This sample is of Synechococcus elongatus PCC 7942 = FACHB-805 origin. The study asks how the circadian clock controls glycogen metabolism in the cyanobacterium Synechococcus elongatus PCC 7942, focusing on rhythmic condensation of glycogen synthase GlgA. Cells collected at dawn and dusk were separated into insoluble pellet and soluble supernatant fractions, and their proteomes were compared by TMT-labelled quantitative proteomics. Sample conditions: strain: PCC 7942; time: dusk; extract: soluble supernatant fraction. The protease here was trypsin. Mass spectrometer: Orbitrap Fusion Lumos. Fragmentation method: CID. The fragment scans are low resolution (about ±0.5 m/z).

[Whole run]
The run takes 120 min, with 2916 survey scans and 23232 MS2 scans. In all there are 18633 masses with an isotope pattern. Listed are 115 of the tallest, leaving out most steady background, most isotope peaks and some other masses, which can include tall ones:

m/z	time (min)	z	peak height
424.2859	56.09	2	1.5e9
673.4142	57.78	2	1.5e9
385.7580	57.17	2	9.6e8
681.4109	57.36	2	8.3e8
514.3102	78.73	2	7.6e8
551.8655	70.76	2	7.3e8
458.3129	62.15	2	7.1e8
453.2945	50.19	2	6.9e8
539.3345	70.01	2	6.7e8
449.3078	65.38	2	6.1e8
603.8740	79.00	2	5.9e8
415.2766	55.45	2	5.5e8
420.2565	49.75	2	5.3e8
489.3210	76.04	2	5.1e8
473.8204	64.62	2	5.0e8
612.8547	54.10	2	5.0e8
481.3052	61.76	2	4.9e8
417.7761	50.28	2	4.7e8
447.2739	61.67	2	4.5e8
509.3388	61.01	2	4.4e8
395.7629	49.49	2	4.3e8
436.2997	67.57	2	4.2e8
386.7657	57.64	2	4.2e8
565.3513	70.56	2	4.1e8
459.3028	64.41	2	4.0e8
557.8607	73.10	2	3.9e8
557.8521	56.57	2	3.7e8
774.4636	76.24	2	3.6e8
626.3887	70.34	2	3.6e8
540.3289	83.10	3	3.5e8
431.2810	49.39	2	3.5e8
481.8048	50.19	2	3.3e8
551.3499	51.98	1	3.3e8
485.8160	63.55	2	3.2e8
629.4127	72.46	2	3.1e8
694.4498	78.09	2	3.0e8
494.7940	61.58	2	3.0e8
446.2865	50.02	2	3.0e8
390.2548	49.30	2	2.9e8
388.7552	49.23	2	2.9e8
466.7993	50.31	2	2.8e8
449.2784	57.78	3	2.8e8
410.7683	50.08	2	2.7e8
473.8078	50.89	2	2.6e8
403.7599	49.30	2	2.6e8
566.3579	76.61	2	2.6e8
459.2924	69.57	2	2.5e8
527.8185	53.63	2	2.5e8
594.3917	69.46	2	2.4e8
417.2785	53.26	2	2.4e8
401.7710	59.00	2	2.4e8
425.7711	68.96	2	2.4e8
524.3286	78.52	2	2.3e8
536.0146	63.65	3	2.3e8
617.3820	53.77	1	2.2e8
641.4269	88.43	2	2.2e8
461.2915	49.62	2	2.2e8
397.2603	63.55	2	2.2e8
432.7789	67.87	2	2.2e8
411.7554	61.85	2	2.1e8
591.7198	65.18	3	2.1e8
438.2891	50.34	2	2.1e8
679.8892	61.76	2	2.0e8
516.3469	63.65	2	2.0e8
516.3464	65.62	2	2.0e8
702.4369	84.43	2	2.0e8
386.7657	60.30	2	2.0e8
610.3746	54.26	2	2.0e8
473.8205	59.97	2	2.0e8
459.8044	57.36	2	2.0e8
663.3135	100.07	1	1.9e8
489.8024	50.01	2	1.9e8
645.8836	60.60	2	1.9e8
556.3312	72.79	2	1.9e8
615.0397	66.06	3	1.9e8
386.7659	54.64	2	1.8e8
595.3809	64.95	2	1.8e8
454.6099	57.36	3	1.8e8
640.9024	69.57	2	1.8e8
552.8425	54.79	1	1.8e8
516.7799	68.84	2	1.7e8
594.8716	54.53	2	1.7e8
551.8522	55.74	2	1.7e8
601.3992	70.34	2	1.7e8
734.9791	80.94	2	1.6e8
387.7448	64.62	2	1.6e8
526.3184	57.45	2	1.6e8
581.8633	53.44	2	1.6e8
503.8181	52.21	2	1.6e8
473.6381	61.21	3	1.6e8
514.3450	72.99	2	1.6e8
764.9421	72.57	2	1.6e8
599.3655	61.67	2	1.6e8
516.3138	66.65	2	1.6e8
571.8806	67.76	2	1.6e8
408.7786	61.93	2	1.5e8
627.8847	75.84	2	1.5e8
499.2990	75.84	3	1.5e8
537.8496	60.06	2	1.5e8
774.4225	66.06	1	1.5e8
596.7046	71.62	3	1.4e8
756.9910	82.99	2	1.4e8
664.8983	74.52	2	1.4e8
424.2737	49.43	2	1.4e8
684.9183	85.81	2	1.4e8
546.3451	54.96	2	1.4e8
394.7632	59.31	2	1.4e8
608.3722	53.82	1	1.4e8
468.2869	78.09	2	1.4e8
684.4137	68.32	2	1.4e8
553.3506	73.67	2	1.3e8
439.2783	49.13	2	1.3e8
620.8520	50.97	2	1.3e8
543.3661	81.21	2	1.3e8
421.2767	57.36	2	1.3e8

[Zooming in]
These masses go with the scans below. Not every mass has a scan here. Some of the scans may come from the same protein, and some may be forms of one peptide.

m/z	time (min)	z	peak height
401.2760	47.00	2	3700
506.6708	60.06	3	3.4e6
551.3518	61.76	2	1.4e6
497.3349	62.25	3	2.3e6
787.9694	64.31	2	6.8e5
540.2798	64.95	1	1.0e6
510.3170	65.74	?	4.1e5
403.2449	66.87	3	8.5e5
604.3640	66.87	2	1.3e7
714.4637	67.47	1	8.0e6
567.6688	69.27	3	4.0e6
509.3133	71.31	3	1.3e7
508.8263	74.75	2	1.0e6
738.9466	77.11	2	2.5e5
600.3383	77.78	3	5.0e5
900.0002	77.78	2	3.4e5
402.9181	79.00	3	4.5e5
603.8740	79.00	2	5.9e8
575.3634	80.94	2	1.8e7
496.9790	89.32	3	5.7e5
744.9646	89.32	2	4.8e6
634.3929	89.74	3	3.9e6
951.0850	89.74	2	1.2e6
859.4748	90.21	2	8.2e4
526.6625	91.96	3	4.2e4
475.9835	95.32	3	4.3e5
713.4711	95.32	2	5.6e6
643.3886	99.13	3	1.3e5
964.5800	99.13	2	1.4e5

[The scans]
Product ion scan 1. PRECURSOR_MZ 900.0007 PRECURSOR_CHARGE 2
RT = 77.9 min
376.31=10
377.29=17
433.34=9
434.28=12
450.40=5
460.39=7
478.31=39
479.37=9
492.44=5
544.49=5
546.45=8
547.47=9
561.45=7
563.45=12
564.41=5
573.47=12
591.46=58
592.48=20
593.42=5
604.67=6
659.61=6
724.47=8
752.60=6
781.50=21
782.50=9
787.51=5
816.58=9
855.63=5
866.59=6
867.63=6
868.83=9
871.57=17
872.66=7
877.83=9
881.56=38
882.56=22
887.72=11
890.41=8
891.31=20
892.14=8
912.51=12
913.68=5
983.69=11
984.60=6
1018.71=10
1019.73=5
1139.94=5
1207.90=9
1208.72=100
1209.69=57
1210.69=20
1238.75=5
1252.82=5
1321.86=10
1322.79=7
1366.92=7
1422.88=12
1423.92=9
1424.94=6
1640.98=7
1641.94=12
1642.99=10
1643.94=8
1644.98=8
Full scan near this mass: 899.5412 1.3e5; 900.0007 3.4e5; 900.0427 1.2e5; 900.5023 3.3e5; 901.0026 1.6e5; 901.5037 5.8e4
Call: [TMT6plex]-FTLPQAMGYQGK[TMT6plex], probability 99%
Source protein: Glycosyl transferase family 8 (Synpcc7942_1271, Q31NR8)
Fragment assignments:
  376.31 y1 +K[TMT6plex]
  433.34 y2 +G
  561.45 y3 +Q
  724.47 y4 +Y
  781.50 y5 +G
  912.51 y6 +M
  983.69 y7 +A
  492.44 y7 2+
  1208.72 y9 +PQ
  1321.86 y10 +L
  1422.88 y11 +T
  377.29 b1 +[TMT6plex]-F
  478.31 b2 +T
  591.46 b3 +L
  816.58 b5 +PQ
  887.72 b6 +A
  1018.71 b7 +M
  1238.75 b9 +GY
  1366.92 b10 +Q
  544.49 y3-NH3
  460.39 b2-H2O
  573.47 b3-H2O
  450.40 a2
  563.45 a3
  891.31 precursor-H2O 2+
  479.37 b2 iso1
  592.48 b3 iso1
  782.50 y5 iso1
  913.68 y6 iso1
  984.60 y7 iso1
  1019.73 b7 iso1
  1209.69 y9 iso1
  1322.79 y10 iso1
  1423.92 y11 iso1

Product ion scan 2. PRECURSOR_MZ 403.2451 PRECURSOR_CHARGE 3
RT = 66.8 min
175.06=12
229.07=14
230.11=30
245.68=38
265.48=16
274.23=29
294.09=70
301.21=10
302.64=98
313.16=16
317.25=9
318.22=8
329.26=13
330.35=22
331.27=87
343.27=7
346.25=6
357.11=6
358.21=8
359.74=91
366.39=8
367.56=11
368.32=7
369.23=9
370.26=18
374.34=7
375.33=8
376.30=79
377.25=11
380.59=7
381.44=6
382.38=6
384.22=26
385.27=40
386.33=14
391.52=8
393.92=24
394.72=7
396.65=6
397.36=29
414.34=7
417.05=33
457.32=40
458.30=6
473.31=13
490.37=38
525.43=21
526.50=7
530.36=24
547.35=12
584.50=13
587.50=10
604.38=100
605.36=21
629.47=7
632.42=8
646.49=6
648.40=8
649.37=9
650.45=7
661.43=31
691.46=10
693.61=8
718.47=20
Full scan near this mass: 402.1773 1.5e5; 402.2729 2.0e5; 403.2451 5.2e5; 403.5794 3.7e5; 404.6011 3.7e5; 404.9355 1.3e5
Call: [TMT6plex]-GGLFGGNK[TMT6plex], probability 99%
Source protein: Uncharacterized protein (Synpcc7942_1139, Q31P50)
Fragment assignments:
  376.30 y1 +K[TMT6plex]
  490.37 y2 +N
  245.68 y2 2+
  547.35 y3 +G
  274.23 y3 2+
  457.32 b3 +[TMT6plex]-GGL
  661.43 b5 +FG
  331.27 b5 2+
  718.47 b6 +G
  359.74 b6 2+
  417.05 b7 2+ +N
  473.31 y2-NH3
  530.36 y3-NH3
  302.64 y4 2+ or b4 2+
  604.38 y4 or b4
  397.36 precursor-H2O 3+
  377.25 y1 iso1
  458.30 b3 iso1

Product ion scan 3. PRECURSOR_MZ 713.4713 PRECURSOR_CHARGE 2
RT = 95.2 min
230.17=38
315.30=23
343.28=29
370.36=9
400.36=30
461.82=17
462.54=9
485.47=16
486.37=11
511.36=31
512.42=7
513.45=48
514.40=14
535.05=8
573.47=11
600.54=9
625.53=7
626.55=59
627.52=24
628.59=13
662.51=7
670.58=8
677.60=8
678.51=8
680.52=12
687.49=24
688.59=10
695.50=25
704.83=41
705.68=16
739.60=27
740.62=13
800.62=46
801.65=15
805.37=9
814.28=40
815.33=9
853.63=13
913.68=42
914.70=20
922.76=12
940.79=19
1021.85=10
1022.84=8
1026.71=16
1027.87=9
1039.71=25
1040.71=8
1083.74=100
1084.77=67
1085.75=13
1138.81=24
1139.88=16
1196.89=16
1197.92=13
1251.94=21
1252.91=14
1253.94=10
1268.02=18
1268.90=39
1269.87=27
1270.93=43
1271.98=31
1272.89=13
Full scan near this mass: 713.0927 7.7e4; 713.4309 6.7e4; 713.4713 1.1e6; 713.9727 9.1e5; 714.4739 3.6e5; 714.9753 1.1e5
Call: [TMT6plex]-IGLLLNSVVLR, probability 99%
Source protein: Diguanylate cyclase with GAF sensor (Synpcc7942_2534, Q31K55)
Fragment assignments:
  486.37 y4
  573.47 y5 +S
  687.49 y6 +N
  800.62 y7 +L
  913.68 y8 +L
  1026.71 y9 +L
  1083.74 y10 +G
  343.28 b1 +[TMT6plex]-I
  400.36 b2 +G
  513.45 b3 +L
  626.55 b4 +L
  739.60 b5 +L
  853.63 b6 +N
  940.79 b7 +S
  1039.71 b8 +V
  1138.81 b9 +V
  1251.94 b10 +L
  370.36 y3-NH3
  922.76 b7-H2O
  315.30 a1
  485.47 a3
  704.83 precursor-H2O 2+
  514.40 b3 iso1
  627.52 b4 iso1
  688.59 y6 iso1
  740.62 b5 iso1
  801.65 y7 iso1
  914.70 y8 iso1
  1027.87 y9 iso1
  1040.71 b8 iso1
  1084.77 y10 iso1
  1139.88 b9 iso1
  1252.91 b10 iso1

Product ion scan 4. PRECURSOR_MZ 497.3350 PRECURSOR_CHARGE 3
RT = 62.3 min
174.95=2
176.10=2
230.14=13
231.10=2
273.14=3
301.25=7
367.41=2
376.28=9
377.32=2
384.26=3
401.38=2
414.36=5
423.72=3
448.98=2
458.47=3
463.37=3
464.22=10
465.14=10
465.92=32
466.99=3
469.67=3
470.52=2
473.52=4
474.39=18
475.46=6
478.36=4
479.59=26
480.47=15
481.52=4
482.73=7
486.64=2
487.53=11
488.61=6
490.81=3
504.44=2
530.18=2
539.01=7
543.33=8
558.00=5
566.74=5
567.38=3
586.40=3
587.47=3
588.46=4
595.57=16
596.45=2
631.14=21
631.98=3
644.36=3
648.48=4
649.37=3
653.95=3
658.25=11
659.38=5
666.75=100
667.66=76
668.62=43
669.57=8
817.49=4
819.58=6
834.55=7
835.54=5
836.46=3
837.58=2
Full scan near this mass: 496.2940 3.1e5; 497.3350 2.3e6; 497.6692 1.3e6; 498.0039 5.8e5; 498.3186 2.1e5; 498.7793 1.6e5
Call: [TMT6plex]-AIETLK[TMT6plex]K[TMT6plex], probability 99%
Source protein: magnesium chelatase (Synpcc7942_2137, Q31LA2)
Fragment assignments:
  376.28 y1 +K[TMT6plex]
  474.39 y4 2+ +TLK[TMT6plex]
  539.01 y5 2+ +E
  595.57 y6 2+ +I
  301.25 b1 +[TMT6plex]-A
  414.36 b2 +I
  543.33 b3 +E
  644.36 b4 +T
  377.32 y1 iso1

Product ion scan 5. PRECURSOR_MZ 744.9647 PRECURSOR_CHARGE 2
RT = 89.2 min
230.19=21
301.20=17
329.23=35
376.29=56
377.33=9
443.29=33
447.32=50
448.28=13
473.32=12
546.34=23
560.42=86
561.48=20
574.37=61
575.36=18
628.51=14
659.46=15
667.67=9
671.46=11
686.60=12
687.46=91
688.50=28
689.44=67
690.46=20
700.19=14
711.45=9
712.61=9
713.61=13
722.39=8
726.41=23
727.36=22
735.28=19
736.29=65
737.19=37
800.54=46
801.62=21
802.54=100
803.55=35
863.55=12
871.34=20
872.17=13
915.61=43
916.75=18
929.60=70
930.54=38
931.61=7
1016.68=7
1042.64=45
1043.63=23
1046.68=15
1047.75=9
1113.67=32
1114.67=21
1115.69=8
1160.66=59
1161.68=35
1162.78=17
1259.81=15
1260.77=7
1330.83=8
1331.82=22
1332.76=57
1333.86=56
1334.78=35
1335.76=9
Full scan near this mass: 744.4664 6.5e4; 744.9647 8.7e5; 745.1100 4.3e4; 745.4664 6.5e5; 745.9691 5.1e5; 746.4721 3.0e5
Call: [TMT6plex]-VNMILELAK[TMT6plex], probability 99%
Source protein: Ribonuclease J (rnj, Q31M43)
Fragment assignments:
  376.29 y1 +K[TMT6plex]
  447.32 y2 +A
  560.42 y3 +L
  689.44 y4 +E
  802.54 y5 +L
  915.61 y6 +I
  1046.68 y7 +M
  1160.66 y8 +N
  329.23 b1 +[TMT6plex]-V
  443.29 b2 +N
  574.37 b3 +M
  687.46 b4 +I
  800.54 b5 +L
  929.60 b6 +E
  1042.64 b7 +L
  1113.67 b8 +A
  671.46 y4-H2O
  301.20 a1
  546.34 a3
  659.46 a4
  736.29 precursor-H2O 2+
  377.33 y1 iso1
  448.28 y2 iso1
  561.48 y3 iso1
  575.36 b3 iso1
  688.50 b4 iso1
  690.46 y4 iso1
  801.62 b5 iso1
  803.55 y5 iso1
  916.75 y6 iso1
  930.54 b6 iso1
  1043.63 b7 iso1
  1047.75 y7 iso1
  1114.67 b8 iso1
  1161.68 y8 iso1

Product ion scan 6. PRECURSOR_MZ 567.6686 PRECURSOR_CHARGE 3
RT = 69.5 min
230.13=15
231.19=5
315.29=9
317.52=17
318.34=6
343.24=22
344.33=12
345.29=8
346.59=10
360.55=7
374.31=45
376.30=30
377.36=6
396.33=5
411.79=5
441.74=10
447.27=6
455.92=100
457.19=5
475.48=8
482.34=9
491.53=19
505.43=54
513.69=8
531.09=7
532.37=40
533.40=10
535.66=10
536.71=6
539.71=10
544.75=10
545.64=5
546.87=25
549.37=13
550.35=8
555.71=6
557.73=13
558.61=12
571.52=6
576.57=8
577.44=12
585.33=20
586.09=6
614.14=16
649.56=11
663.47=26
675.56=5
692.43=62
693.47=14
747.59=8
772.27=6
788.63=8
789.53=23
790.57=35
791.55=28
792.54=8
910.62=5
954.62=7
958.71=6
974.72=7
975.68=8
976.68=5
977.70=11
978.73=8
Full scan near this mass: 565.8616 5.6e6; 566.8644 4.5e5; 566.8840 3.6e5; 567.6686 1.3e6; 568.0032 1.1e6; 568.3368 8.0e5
Call: [TMT6plex]-IPHGLYVC[Carbamidomethyl]GVK[TMT6plex], probability 99%
Source protein: ORF1 (ORF1, Q07948)
Fragment assignments:
  376.30 y1 +K[TMT6plex]
  475.48 y2 +V
  532.37 y3 +G
  692.43 y4 +C[Carbamidomethyl]
  396.33 y5 2+ +V
  954.62 y6 +Y
  343.24 b1 +[TMT6plex]-I
  577.44 b3 +PH
  747.59 b5 +GL
  374.31 b5 2+
  910.62 b6 +Y
  455.92 b6 2+
  505.43 b7 2+ +V
  585.33 b8 2+ +C[Carbamidomethyl]
  614.14 b9 2+ +G
  663.47 b10 2+ +V
  315.29 a1
  549.37 a3
  377.36 y1 iso1
  533.40 y3 iso1
  693.47 y4 iso1

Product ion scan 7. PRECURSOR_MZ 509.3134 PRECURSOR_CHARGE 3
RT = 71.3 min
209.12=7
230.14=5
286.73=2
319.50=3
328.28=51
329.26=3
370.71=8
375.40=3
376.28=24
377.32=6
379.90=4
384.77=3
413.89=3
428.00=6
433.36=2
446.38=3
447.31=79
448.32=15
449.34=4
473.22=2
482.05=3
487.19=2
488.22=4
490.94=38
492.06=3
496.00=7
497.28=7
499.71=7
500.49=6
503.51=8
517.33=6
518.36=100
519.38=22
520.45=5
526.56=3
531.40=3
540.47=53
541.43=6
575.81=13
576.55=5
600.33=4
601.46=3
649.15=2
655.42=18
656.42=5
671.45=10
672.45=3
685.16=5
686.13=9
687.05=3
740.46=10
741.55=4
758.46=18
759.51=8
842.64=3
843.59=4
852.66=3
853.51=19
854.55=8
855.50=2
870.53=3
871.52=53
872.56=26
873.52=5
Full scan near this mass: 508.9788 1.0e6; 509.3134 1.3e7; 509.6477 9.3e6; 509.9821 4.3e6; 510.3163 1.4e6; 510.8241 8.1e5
Call: [TMT6plex]-AWIASLHAAK[TMT6plex], probability 99%
Source protein: HAD-superfamily hydrolase subfamily IA, variant 3 (Synpcc7942_1885, Q31M04)
Fragment assignments:
  376.28 y1 +K[TMT6plex]
  447.31 y2 +A
  518.36 y3 +A
  655.42 y4 +H
  328.28 y4 2+
  384.77 y5 2+ +L
  600.33 b3 +[TMT6plex]-AWI
  671.45 b4 +A
  758.46 b5 +S
  871.52 b6 +L
  540.47 b8 2+ +HA
  575.81 b9 2+ +A
  740.46 b5-H2O
  853.51 b6-H2O
  377.32 y1 iso1
  448.32 y2 iso1
  519.38 y3 iso1
  656.42 y4 iso1
  672.45 b4 iso1
  741.55 b5-H2O iso1
  759.51 b5 iso1
  854.55 b6-H2O iso1
  872.56 b6 iso1

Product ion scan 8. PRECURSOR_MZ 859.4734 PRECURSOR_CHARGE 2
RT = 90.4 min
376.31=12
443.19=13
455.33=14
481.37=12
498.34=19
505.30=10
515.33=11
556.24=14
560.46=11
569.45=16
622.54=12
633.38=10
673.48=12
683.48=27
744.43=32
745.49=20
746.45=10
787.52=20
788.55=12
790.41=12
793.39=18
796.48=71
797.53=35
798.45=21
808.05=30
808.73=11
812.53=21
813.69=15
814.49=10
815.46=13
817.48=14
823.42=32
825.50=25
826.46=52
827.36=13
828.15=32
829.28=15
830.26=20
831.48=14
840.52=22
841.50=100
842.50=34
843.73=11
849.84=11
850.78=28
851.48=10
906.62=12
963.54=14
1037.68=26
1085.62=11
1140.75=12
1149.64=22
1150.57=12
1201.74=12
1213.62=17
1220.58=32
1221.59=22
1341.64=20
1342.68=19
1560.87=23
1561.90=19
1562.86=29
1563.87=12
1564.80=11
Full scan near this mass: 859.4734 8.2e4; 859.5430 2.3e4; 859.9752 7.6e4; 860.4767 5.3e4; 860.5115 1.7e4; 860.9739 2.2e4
Call: [TMT6plex]-FGAGAC[Carbamidomethyl]LGWAPLLR, probability 99%
Source protein: Cyclic nucleotide-binding domain (cNMP-BD) protein (Synpcc7942_1905, Q31LY4)
Fragment assignments:
  498.34 y4
  569.45 y5 +A
  812.53 y7 +GW
  1085.62 y9 +C[Carbamidomethyl]L
  1213.62 y11 +GA
  1341.64 y13 +GA
  505.30 b3 +[TMT6plex]-FGA
  633.38 b5 +GA
  793.39 b6 +C[Carbamidomethyl]
  906.62 b7 +L
  963.54 b8 +G
  1149.64 b9 +W
  1220.58 b10 +A
  481.37 y4-NH3
  850.78 precursor-H2O 2+
  1150.57 b9 iso1
  1221.59 b10 iso1
  1342.68 y13 iso1

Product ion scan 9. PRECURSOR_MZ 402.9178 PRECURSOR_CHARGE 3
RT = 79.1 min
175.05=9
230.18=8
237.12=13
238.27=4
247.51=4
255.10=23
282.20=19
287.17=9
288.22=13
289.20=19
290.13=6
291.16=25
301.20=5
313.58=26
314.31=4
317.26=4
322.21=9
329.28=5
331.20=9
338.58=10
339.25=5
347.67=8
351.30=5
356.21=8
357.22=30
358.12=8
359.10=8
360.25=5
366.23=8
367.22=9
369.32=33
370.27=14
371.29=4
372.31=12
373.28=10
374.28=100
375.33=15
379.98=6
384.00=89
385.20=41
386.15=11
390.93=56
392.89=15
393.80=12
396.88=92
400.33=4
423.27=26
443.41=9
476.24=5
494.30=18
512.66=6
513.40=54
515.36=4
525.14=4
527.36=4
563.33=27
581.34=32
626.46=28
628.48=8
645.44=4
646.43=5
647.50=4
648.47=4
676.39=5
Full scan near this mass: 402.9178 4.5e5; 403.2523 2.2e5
Call: [TMT6plex]-GLLLSATFR, probability 99%
Source protein: Phycobilisome rod-core linker polypeptide (Synpcc7942_2030, Q31LK9)
Fragment assignments:
  175.05 y1 +R
  322.21 y2 +F
  423.27 y3 +T
  494.30 y4 +A
  581.34 y5 +S
  291.16 y5 2+
  347.67 y6 2+ +L
  287.17 b1 +[TMT6plex]-G
  400.33 b2 +L
  513.40 b3 +L
  626.46 b4 +L
  357.22 b5 2+ +S
  392.89 b6 2+ +A
  443.41 b7 2+ +T
  676.39 y6-H2O
  384.00 b6-H2O 2+
  372.31 a2
  396.88 precursor-H2O 3+

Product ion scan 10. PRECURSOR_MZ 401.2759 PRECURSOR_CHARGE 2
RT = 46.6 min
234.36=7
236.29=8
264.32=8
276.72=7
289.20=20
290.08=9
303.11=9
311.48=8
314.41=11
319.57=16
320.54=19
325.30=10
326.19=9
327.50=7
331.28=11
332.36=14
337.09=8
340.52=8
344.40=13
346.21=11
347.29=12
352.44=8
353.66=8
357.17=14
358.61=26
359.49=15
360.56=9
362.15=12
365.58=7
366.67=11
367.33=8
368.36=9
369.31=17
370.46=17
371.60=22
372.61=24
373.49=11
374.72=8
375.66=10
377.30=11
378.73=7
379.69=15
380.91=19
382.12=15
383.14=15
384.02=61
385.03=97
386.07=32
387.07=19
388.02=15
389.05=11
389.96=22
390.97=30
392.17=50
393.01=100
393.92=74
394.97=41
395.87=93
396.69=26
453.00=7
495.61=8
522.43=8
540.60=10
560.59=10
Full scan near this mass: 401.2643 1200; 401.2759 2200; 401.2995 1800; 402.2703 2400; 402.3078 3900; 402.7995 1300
Call: unassigned

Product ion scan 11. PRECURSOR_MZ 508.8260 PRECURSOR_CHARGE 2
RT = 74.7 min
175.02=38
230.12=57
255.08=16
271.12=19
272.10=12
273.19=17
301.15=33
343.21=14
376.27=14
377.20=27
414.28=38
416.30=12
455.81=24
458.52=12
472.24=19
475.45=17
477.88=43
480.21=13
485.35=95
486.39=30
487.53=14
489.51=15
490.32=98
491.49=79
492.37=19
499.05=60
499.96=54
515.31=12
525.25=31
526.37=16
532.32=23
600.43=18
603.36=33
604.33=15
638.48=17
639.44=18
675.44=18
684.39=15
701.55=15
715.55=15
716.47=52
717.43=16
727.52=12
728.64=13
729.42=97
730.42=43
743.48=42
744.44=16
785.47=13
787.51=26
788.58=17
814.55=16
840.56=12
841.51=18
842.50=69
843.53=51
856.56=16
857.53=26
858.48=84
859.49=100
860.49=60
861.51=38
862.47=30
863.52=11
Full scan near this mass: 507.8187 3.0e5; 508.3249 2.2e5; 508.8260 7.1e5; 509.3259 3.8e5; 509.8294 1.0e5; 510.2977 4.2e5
Call: [TMT6plex]-AIAPFLR, probability 98%
Source protein: UPF0182 protein Synpcc7942_1783 (Synpcc7942_1783, Q31MA6)
Fragment assignments:
  175.02 y1 +R
  532.32 y4 +PFL
  603.36 y5 +A
  716.47 y6 +I
  301.15 b1 +[TMT6plex]-A
  414.28 b2 +I
  485.35 b3 +A
  729.42 b5 +PF
  842.50 b6 +L
  271.12 y2-NH3
  515.31 y4-NH3
  273.19 a1
  814.55 a6
  486.39 b3 iso1
  604.33 y5 iso1
  717.43 y6 iso1
  730.42 b5 iso1

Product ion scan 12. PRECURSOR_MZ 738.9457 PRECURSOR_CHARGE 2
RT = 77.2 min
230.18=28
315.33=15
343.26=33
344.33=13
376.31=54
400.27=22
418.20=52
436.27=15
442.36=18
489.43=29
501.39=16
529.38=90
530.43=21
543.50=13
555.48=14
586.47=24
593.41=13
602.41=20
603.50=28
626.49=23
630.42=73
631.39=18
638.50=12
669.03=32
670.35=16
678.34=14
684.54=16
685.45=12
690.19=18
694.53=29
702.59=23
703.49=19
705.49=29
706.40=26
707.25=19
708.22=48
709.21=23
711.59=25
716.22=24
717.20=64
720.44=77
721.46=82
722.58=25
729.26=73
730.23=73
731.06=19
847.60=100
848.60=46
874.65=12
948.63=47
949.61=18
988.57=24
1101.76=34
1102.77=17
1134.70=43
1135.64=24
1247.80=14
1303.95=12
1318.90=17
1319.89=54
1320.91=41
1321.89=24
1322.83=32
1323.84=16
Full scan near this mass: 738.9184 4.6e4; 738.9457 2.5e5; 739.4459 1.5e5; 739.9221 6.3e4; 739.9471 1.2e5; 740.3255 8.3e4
Call: [TMT6plex]-LGETPFNIK[TMT6plex], probability 99%
Source protein: Phycobilisome rod-core linker polypeptide (Synpcc7942_2030, Q31LK9)
Fragment assignments:
  376.31 y1 +K[TMT6plex]
  489.43 y2 +I
  603.50 y3 +N
  847.60 y5 +PF
  948.63 y6 +T
  1134.70 y8 +GE
  343.26 b1 +[TMT6plex]-L
  400.27 b2 +G
  529.38 b3 +E
  630.42 b4 +T
  874.65 b6 +PF
  988.57 b7 +N
  1101.76 b8 +I
  586.47 y3-NH3
  315.33 a1
  501.39 a3
  602.41 a4
  530.43 b3 iso1
  631.39 b4 iso1
  848.60 y5 iso1
  949.61 y6 iso1
  1102.77 b8 iso1
  1135.64 y8 iso1

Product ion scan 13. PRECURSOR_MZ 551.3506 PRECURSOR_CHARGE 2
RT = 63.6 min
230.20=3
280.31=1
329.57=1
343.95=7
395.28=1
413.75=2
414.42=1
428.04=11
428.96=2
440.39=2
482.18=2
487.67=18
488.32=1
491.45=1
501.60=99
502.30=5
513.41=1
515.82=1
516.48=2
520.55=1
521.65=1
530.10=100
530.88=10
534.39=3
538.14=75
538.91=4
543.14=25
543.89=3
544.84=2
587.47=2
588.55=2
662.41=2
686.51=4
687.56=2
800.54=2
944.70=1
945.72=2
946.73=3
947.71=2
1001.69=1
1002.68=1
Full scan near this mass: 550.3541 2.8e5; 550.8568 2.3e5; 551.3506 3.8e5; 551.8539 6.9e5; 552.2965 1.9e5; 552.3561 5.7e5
Call: no peptide assigned

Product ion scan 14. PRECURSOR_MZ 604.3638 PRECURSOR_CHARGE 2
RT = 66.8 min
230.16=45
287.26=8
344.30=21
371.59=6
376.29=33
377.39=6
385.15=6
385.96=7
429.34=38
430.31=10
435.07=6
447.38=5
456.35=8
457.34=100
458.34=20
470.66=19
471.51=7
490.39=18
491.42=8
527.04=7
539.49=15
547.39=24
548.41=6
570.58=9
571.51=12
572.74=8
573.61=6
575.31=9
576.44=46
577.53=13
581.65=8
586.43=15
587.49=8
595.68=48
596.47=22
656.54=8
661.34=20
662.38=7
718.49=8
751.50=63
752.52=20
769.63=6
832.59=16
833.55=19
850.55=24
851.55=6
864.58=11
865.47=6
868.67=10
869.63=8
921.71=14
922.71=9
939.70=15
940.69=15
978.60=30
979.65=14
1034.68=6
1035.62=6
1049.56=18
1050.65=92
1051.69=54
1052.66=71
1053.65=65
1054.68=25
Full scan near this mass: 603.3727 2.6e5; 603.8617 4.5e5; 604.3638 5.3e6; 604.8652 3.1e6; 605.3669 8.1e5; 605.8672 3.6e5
The same neutral mass as scan 2, in a different charge state and at about the same time. Shared peaks include scan 2's b3, b5, b6, y1, y2 and y3.
Call: [TMT6plex]-GGLFGGNK[TMT6plex], probability 99%
Source protein: Uncharacterized protein (Synpcc7942_1139, Q31P50)
Fragment assignments:
  376.29 y1 +K[TMT6plex]
  490.39 y2 +N
  547.39 y3 +G
  751.50 y5 +FG
  864.58 y6 +L
  921.71 y7 +G
  287.26 b1 +[TMT6plex]-G
  344.30 b2 +G
  457.34 b3 +L
  661.34 b5 +FG
  718.49 b6 +G
  832.59 b7 +N
  586.43 b4-H2O
  429.34 a3
  595.68 precursor-H2O 2+
  377.39 y1 iso1
  458.34 b3 iso1
  548.41 y3 iso1
  662.38 b5 iso1
  752.52 y5 iso1
  865.47 y6 iso1
  922.71 y7 iso1

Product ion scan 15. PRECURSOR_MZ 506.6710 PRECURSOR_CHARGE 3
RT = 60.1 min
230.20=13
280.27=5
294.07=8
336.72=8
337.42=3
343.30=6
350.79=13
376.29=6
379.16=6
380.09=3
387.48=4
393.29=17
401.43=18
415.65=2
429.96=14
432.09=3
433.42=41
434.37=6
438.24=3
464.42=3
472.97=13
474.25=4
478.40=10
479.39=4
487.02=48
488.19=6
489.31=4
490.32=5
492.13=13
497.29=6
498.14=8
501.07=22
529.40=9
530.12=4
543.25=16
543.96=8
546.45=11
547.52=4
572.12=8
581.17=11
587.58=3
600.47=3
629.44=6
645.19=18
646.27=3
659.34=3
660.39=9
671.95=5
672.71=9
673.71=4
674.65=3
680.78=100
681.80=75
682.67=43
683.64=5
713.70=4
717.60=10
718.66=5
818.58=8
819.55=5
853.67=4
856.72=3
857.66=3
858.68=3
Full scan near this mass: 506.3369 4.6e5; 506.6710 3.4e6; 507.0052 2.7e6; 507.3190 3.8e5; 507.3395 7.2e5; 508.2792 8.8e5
Call: [TMT6plex]-K[TMT6plex]ITGNIGK[TMT6plex], probability 99%
Source protein: Protein RecA (recA, Q31RD9)
Fragment assignments:
  376.29 y1 +K[TMT6plex]
  433.42 y2 +G
  546.45 y3 +I
  660.39 y4 +N
  717.60 y5 +G
  818.58 y6 +T
  587.58 b1 +[TMT6plex]-K[TMT6plex]
  858.68 b4 +ITG
  429.96 b4 2+
  487.02 b5 2+ +N
  543.25 b6 2+ +I
  572.12 b7 2+ +G
  529.40 y3-NH3
  672.71 a2
  350.79 b2 2+ or y5-NH3 2+
  401.43 b3 2+ or y6-NH3 2+
  501.07 precursor-H2O 3+
  434.37 y2 iso1
  547.52 y3 iso1
  718.66 y5 iso1
  819.55 y6 iso1

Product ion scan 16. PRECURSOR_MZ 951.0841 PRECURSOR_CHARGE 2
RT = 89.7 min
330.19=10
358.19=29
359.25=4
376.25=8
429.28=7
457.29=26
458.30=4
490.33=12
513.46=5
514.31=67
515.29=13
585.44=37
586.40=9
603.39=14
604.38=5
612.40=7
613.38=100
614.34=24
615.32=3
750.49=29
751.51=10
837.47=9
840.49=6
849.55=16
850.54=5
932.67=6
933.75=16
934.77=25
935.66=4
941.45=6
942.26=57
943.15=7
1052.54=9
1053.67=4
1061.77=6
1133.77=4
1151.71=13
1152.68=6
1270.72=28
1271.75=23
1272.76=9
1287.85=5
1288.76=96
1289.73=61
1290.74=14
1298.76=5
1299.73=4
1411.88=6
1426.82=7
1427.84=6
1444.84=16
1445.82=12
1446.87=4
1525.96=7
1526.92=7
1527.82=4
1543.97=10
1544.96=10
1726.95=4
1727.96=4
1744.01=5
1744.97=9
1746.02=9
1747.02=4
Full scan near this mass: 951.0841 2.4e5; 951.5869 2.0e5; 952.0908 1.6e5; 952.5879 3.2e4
Call: [TMT6plex]-QVGVP[Oxidation]NIVVFLNK[TMT6plex], probability 75%
Source protein: Elongation factor Tu (tuf, P33171), if the peptide is right
Fragment assignments:
  376.25 y1 +K[TMT6plex]
  490.33 y2 +N
  603.39 y3 +L
  750.49 y4 +F
  849.55 y5 +V
  1061.77 y7 +IV
  1288.76 y9 +P[Oxidation]N
  1444.84 y11 +GV
  1543.97 y12 +V
  358.19 b1 +[TMT6plex]-Q
  457.29 b2 +V
  514.31 b3 +G
  613.38 b4 +V
  840.49 b6 +P[Oxidation]N
  1052.54 b8 +IV
  1151.71 b9 +V
  1298.76 b10 +F
  1411.88 b11 +L
  1426.82 y11-H2O
  1133.77 b9-H2O
  330.19 a1
  429.28 a2
  585.44 y3-H2O or a4
  1270.72 a10 or y9-H2O
  942.26 precursor-H2O 2+
  458.30 b2 iso1
  515.29 b3 iso1
  604.38 y3 iso1
  614.34 b4 iso1
  751.51 y4 iso1
  850.54 y5 iso1
  1053.67 b8 iso1
  1152.68 b9 iso1
  1289.73 y9 iso1
  1299.73 b10 iso1
  1445.82 y11 iso1
  1544.96 y12 iso1

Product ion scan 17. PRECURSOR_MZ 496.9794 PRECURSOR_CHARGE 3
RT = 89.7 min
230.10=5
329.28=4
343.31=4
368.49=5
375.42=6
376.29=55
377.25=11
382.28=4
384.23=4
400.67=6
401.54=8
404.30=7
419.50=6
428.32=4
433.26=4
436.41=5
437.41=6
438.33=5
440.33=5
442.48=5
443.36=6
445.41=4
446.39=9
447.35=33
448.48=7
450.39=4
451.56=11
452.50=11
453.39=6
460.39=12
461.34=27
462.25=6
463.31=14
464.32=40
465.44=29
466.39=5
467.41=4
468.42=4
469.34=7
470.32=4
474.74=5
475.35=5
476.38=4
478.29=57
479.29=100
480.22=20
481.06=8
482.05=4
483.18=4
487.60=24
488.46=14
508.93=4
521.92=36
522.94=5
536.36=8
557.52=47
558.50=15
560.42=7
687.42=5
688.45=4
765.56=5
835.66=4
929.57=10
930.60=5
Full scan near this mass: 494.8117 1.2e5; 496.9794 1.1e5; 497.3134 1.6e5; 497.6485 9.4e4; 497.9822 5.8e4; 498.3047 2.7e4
The same neutral mass as scan 5, in a different charge state. The peaks in common include that scan's b1, b2, b4, b6, y1, y2 and y3.
Call: [TMT6plex]-VNMILELAK[TMT6plex], probability 99%
Source protein: Ribonuclease J (rnj, Q31M43)
Fragment assignments:
  376.29 y1 +K[TMT6plex]
  447.35 y2 +A
  560.42 y3 +L
  329.28 b1 +[TMT6plex]-V
  443.36 b2 +N
  687.42 b4 +MI
  929.57 b6 +LE
  521.92 b7 2+ +L
  557.52 b8 2+ +A
  377.25 y1 iso1
  448.48 y2 iso1
  930.60 b6 iso1

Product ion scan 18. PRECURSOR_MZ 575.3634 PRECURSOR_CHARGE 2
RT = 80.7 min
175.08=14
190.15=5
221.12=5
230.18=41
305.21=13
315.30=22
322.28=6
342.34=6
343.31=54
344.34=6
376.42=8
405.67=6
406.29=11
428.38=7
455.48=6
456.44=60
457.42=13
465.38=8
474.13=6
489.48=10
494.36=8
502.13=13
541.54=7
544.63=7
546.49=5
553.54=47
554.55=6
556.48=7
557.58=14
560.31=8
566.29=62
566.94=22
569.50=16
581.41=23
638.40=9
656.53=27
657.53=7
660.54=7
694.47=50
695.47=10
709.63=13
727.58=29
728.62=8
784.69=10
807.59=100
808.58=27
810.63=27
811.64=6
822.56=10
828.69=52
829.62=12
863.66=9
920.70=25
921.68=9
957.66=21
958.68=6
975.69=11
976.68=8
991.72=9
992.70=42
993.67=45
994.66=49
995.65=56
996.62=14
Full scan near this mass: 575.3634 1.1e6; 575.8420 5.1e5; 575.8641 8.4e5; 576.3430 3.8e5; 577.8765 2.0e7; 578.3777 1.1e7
Against scan 9, this peptide measures about 57.02 Da lighter. Recurring here: scan 9's y1, y2, y4 and y5. Moved by the same mass: scan 9's b2 to 343.31 (b1 here), b3 to 456.44 (b2 here), b4 to 569.50 (b3 here).
Call: [TMT6plex]-LLLSATFR, probability 99%
Source protein: Phycobilisome rod-core linker polypeptide (Synpcc7942_2030, Q31LK9)
Fragment assignments:
  175.08 y1 +R
  322.28 y2 +F
  494.36 y4 +AT
  581.41 y5 +S
  694.47 y6 +L
  807.59 y7 +L
  343.31 b1 +[TMT6plex]-L
  456.44 b2 +L
  569.50 b3 +L
  656.53 b4 +S
  727.58 b5 +A
  828.69 b6 +T
  975.69 b7 +F
  305.21 y2-NH3
  406.29 y3-NH3
  709.63 b5-H2O
  810.63 b6-H2O
  957.66 b7-H2O
  315.30 a1
  428.38 a2
  541.54 a3
  566.29 precursor-H2O 2+
  457.42 b2 iso1
  657.53 b4 iso1
  695.47 y6 iso1
  728.62 b5 iso1
  808.58 y7 iso1
  829.62 b6 iso1
  976.68 b7 iso1

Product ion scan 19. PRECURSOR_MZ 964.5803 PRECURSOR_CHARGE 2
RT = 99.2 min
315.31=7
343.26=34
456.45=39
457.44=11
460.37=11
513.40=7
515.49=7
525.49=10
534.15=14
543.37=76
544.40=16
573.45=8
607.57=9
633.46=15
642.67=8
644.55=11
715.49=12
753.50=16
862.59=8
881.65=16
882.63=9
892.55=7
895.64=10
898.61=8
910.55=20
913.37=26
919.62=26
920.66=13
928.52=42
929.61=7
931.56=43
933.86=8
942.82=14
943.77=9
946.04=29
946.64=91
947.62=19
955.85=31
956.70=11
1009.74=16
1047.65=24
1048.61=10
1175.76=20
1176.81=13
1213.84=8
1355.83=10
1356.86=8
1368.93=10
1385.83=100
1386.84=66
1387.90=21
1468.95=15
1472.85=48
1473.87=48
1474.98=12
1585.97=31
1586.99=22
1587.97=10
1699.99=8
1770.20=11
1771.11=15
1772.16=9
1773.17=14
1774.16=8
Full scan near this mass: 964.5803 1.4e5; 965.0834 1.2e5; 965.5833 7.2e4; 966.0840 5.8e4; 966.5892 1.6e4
Call: [TMT6plex]-LLSPLQQGFAAIATIR, probability 99%
Source protein: ATPase (Synpcc7942_1312, Q31NM7)
Fragment assignments:
  460.37 y4
  573.45 y5 +I
  644.55 y6 +A
  715.49 y7 +A
  862.59 y8 +F
  919.62 y9 +G
  1047.65 y10 +Q
  1175.76 y11 +Q
  1385.83 y13 +PL
  1472.85 y14 +S
  1585.97 y15 +L
  343.26 b1 +[TMT6plex]-L
  456.45 b2 +L
  543.37 b3 +S
  753.50 b5 +PL
  881.65 b6 +Q
  1009.74 b7 +Q
  1213.84 b9 +GF
  1355.83 b11 +AA
  1468.95 b12 +I
  525.49 b3-H2O
  315.31 a1
  515.49 a3
  955.85 precursor-H2O 2+
  457.44 b2 iso1
  544.40 b3 iso1
  882.63 b6 iso1
  920.66 y9 iso1
  1048.61 y10 iso1
  1176.81 y11 iso1
  1356.86 b11 iso1
  1386.84 y13 iso1
  1473.87 y14 iso1
  1586.99 y15 iso1

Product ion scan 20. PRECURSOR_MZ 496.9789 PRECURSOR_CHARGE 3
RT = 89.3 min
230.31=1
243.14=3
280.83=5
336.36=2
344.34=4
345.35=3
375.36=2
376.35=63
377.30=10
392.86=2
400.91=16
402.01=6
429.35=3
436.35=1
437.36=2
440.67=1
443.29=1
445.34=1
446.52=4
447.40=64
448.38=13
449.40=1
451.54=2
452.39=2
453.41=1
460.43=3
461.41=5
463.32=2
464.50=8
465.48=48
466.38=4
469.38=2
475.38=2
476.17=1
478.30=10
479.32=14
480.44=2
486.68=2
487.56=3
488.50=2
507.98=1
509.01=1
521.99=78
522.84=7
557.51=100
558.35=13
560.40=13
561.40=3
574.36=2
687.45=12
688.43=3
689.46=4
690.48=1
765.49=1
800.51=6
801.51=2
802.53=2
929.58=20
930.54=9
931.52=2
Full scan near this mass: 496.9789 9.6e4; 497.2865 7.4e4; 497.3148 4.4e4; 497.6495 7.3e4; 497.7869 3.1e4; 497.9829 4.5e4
Same neutral mass as scan 5, at another charge and at about the same time. The peaks in common include that scan's b3, b4, b5, b6, y1, y2, y3 and y4.
Call: [TMT6plex]-VNMILELAK[TMT6plex], probability 99%
Source protein: Ribonuclease J (rnj, Q31M43)
Fragment assignments:
  376.35 y1 +K[TMT6plex]
  447.40 y2 +A
  560.40 y3 +L
  280.83 y3 2+
  689.46 y4 +E
  574.36 b3 +[TMT6plex]-VNM
  687.45 b4 +I
  344.34 b4 2+
  800.51 b5 +L
  400.91 b5 2+
  929.58 b6 +E
  465.48 b6 2+
  521.99 b7 2+ +L
  557.51 b8 2+ +A
  429.35 y2-H2O
  377.30 y1 iso1
  448.38 y2 iso1
  561.40 y3 iso1
  688.43 b4 iso1
  690.48 y4 iso1
  801.51 b5 iso1
  930.54 b6 iso1

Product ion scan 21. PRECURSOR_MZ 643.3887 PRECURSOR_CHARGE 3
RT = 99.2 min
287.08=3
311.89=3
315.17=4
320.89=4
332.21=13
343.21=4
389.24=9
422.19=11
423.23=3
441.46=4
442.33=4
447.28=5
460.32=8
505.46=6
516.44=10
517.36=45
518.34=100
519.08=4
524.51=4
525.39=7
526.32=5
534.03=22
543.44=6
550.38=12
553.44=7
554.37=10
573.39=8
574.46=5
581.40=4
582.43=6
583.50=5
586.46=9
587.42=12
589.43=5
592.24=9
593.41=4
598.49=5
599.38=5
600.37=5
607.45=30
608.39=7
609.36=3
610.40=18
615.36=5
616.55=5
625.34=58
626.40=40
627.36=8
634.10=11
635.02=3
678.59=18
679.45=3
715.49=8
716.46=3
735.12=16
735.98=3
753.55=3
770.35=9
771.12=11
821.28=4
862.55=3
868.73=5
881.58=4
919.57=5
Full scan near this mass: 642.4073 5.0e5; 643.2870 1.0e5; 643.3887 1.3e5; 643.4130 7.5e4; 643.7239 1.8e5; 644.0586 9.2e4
Same neutral mass as scan 19, in a different charge state and at about the same time. Shared peaks include scan 19's b3, b5, b6, y4, y5, y7, y8 and y9.
Call: [TMT6plex]-LLSPLQQGFAAIATIR, probability 99%
Source protein: ATPase (Synpcc7942_1312, Q31NM7)
Fragment assignments:
  389.24 y3 +TIR
  460.32 y4 +A
  573.39 y5 +I
  715.49 y7 +AA
  862.55 y8 +F
  919.57 y9 +G
  524.51 y10 2+ +Q
  343.21 b1 +[TMT6plex]-L
  543.44 b3 +LS
  753.55 b5 +PL
  881.58 b6 +Q
  534.03 b8 2+ +QG
  607.45 b9 2+ +F
  678.59 b11 2+ +AA
  735.12 b12 2+ +I
  770.35 b13 2+ +A
  442.33 y4-H2O
  634.10 b10-H2O 2+
  716.46 y7 iso1

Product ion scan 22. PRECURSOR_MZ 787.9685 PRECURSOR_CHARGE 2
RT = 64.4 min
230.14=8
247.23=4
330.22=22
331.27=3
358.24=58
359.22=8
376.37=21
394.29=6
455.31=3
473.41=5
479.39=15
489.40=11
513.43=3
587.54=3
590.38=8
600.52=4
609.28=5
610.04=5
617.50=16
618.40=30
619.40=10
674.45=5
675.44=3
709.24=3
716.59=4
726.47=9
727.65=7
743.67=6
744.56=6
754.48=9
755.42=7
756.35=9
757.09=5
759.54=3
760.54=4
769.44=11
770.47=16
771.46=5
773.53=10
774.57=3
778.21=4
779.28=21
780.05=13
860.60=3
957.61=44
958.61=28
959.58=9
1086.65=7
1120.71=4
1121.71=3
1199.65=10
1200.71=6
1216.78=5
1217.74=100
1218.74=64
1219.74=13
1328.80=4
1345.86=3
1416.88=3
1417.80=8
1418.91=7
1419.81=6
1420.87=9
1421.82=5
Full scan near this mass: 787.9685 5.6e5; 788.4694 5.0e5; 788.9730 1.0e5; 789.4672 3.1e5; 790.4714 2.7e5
Call: [TMT6plex]-QPYPSGVQIK[TMT6plex], probability 99%
Source protein: Uncharacterized protein (Synpcc7942_0964, Q31PM5)
Fragment assignments:
  376.37 y1 +K[TMT6plex]
  489.40 y2 +I
  617.50 y3 +Q
  716.59 y4 +V
  773.53 y5 +G
  860.60 y6 +S
  957.61 y7 +P
  479.39 y7 2+
  1120.71 y8 +Y
  1217.74 y9 +P
  358.24 b1 +[TMT6plex]-Q
  455.31 b2 +P
  618.40 b3 +Y
  1086.65 b8
  1199.65 b9 +I
  330.22 a1
  590.38 a3
  779.28 precursor-H2O 2+
  359.22 b1 iso1
  619.40 b3 iso1
  774.57 y5 iso1
  1121.71 y8 iso1
  1218.74 y9 iso1

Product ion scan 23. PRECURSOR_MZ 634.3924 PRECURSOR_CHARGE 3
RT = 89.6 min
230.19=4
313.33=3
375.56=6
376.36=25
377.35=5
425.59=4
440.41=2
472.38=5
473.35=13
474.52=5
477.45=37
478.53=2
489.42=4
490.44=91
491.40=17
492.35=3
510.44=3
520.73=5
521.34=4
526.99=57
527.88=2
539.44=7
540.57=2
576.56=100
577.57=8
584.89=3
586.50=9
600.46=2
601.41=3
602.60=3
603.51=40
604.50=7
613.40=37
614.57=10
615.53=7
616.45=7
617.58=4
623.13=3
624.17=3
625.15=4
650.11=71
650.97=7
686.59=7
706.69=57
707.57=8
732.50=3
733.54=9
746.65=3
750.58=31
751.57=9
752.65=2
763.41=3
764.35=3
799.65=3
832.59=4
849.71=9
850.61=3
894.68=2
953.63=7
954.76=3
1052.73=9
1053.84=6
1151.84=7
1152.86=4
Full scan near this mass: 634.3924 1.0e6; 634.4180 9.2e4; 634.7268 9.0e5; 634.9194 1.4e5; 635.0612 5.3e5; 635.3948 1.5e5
Call: [TMT6plex]-QVGVP[Oxidation]NIVVFLNK[TMT6plex], probability 70%
Source protein: Elongation factor Tu (tuf, P33171), if the peptide is right
Fragment assignments:
  376.36 y1 +K[TMT6plex]
  490.44 y2 +N
  603.51 y3 +L
  750.58 y4 +F
  849.71 y5 +V
  613.40 b4
  953.63 b7 +P[Oxidation]NI
  477.45 b7 2+
  1052.73 b8 +V
  526.99 b8 2+
  1151.84 b9 +V
  576.56 b9 2+
  650.11 b10 2+ +F
  706.69 b11 2+ +L
  472.38 y2-H2O
  473.35 y2-NH3
  586.50 y3-NH3
  733.54 y4-NH3
  832.59 y5-NH3
  440.41 b2-NH3
  377.35 y1 iso1
  474.52 y2-NH3 iso1
  491.40 y2 iso1
  604.50 y3 iso1
  614.57 b4 iso1
  751.57 y4 iso1
  850.61 y5 iso1
  954.76 b7 iso1
  1053.84 b8 iso1
  1152.86 b9 iso1

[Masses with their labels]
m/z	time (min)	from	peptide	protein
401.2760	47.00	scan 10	unknown	-
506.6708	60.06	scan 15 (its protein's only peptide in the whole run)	[TMT6plex]-K[TMT6plex]ITGNIGK[TMT6plex]	recA (rests on one peptide)
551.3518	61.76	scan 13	unknown	-
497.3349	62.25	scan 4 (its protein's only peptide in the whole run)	[TMT6plex]-AIETLK[TMT6plex]K[TMT6plex]	magnesium chelatase (Q31LA2) (rests on one peptide)
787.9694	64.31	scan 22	[TMT6plex]-QPYPSGVQIK[TMT6plex]	Uncharacterized protein (Q31PM5)
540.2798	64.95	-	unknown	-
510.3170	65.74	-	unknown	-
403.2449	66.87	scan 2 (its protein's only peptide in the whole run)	[TMT6plex]-GGLFGGNK[TMT6plex]	Uncharacterized protein (Q31P50) (rests on one peptide)
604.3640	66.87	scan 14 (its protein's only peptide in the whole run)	[TMT6plex]-GGLFGGNK[TMT6plex]	Uncharacterized protein (Q31P50) (rests on one peptide)
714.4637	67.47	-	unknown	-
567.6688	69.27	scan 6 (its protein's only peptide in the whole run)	[TMT6plex]-IPHGLYVC[Carbamidomethyl]GVK[TMT6plex]	ORF1 (rests on one peptide)
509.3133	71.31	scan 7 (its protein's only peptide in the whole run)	[TMT6plex]-AWIASLHAAK[TMT6plex]	HAD-superfamily hydrolase subfamily IA, variant 3 (Q31M04) (rests on one peptide)
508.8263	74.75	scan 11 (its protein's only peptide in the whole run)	[TMT6plex]-AIAPFLR	Synpcc7942_1783 (rests on one peptide)
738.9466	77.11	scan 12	[TMT6plex]-LGETPFNIK[TMT6plex]	Phycobilisome rod-core linker polypeptide (Q31LK9)
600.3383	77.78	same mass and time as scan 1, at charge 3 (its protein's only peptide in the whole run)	[TMT6plex]-FTLPQAMGYQGK[TMT6plex]	Glycosyl transferase family 8 (Q31NR8) (rests on one peptide)
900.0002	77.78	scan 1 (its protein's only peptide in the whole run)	[TMT6plex]-FTLPQAMGYQGK[TMT6plex]	Glycosyl transferase family 8 (Q31NR8) (rests on one peptide)
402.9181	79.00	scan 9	[TMT6plex]-GLLLSATFR	Phycobilisome rod-core linker polypeptide (Q31LK9)
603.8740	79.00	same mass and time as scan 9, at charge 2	[TMT6plex]-GLLLSATFR	Phycobilisome rod-core linker polypeptide (Q31LK9)
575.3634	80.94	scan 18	[TMT6plex]-LLLSATFR	Phycobilisome rod-core linker polypeptide (Q31LK9)
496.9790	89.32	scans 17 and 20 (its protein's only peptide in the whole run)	[TMT6plex]-VNMILELAK[TMT6plex]	rnj (rests on one peptide)
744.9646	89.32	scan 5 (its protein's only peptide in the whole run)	[TMT6plex]-VNMILELAK[TMT6plex]	rnj (rests on one peptide)
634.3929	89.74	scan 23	[TMT6plex]-QVGVP[Oxidation]NIVVFLNK[TMT6plex] (uncertain)	tuf, if the peptide is right
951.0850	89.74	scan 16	[TMT6plex]-QVGVP[Oxidation]NIVVFLNK[TMT6plex] (uncertain)	tuf, if the peptide is right
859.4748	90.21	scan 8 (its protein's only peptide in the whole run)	[TMT6plex]-FGAGAC[Carbamidomethyl]LGWAPLLR	Cyclic nucleotide-binding domain (cNMP-BD) protein (Q31LY4) (rests on one peptide)
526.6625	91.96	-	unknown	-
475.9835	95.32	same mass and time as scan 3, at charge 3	[TMT6plex]-IGLLLNSVVLR	Diguanylate cyclase with GAF sensor (Q31K55)
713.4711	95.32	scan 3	[TMT6plex]-IGLLLNSVVLR	Diguanylate cyclase with GAF sensor (Q31K55)
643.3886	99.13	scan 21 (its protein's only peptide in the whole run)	[TMT6plex]-LLSPLQQGFAAIATIR	ATPase (Q31NM7) (rests on one peptide)
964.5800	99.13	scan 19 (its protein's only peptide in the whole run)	[TMT6plex]-LLSPLQQGFAAIATIR	ATPase (Q31NM7) (rests on one peptide)

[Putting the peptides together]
- Scans 9, 12 and 18: 3 peptides of Phycobilisome rod-core linker polypeptide (Synpcc7942_2030, Q31LK9). These scans cover residues 83-91 and 169-177 of its 250 residues.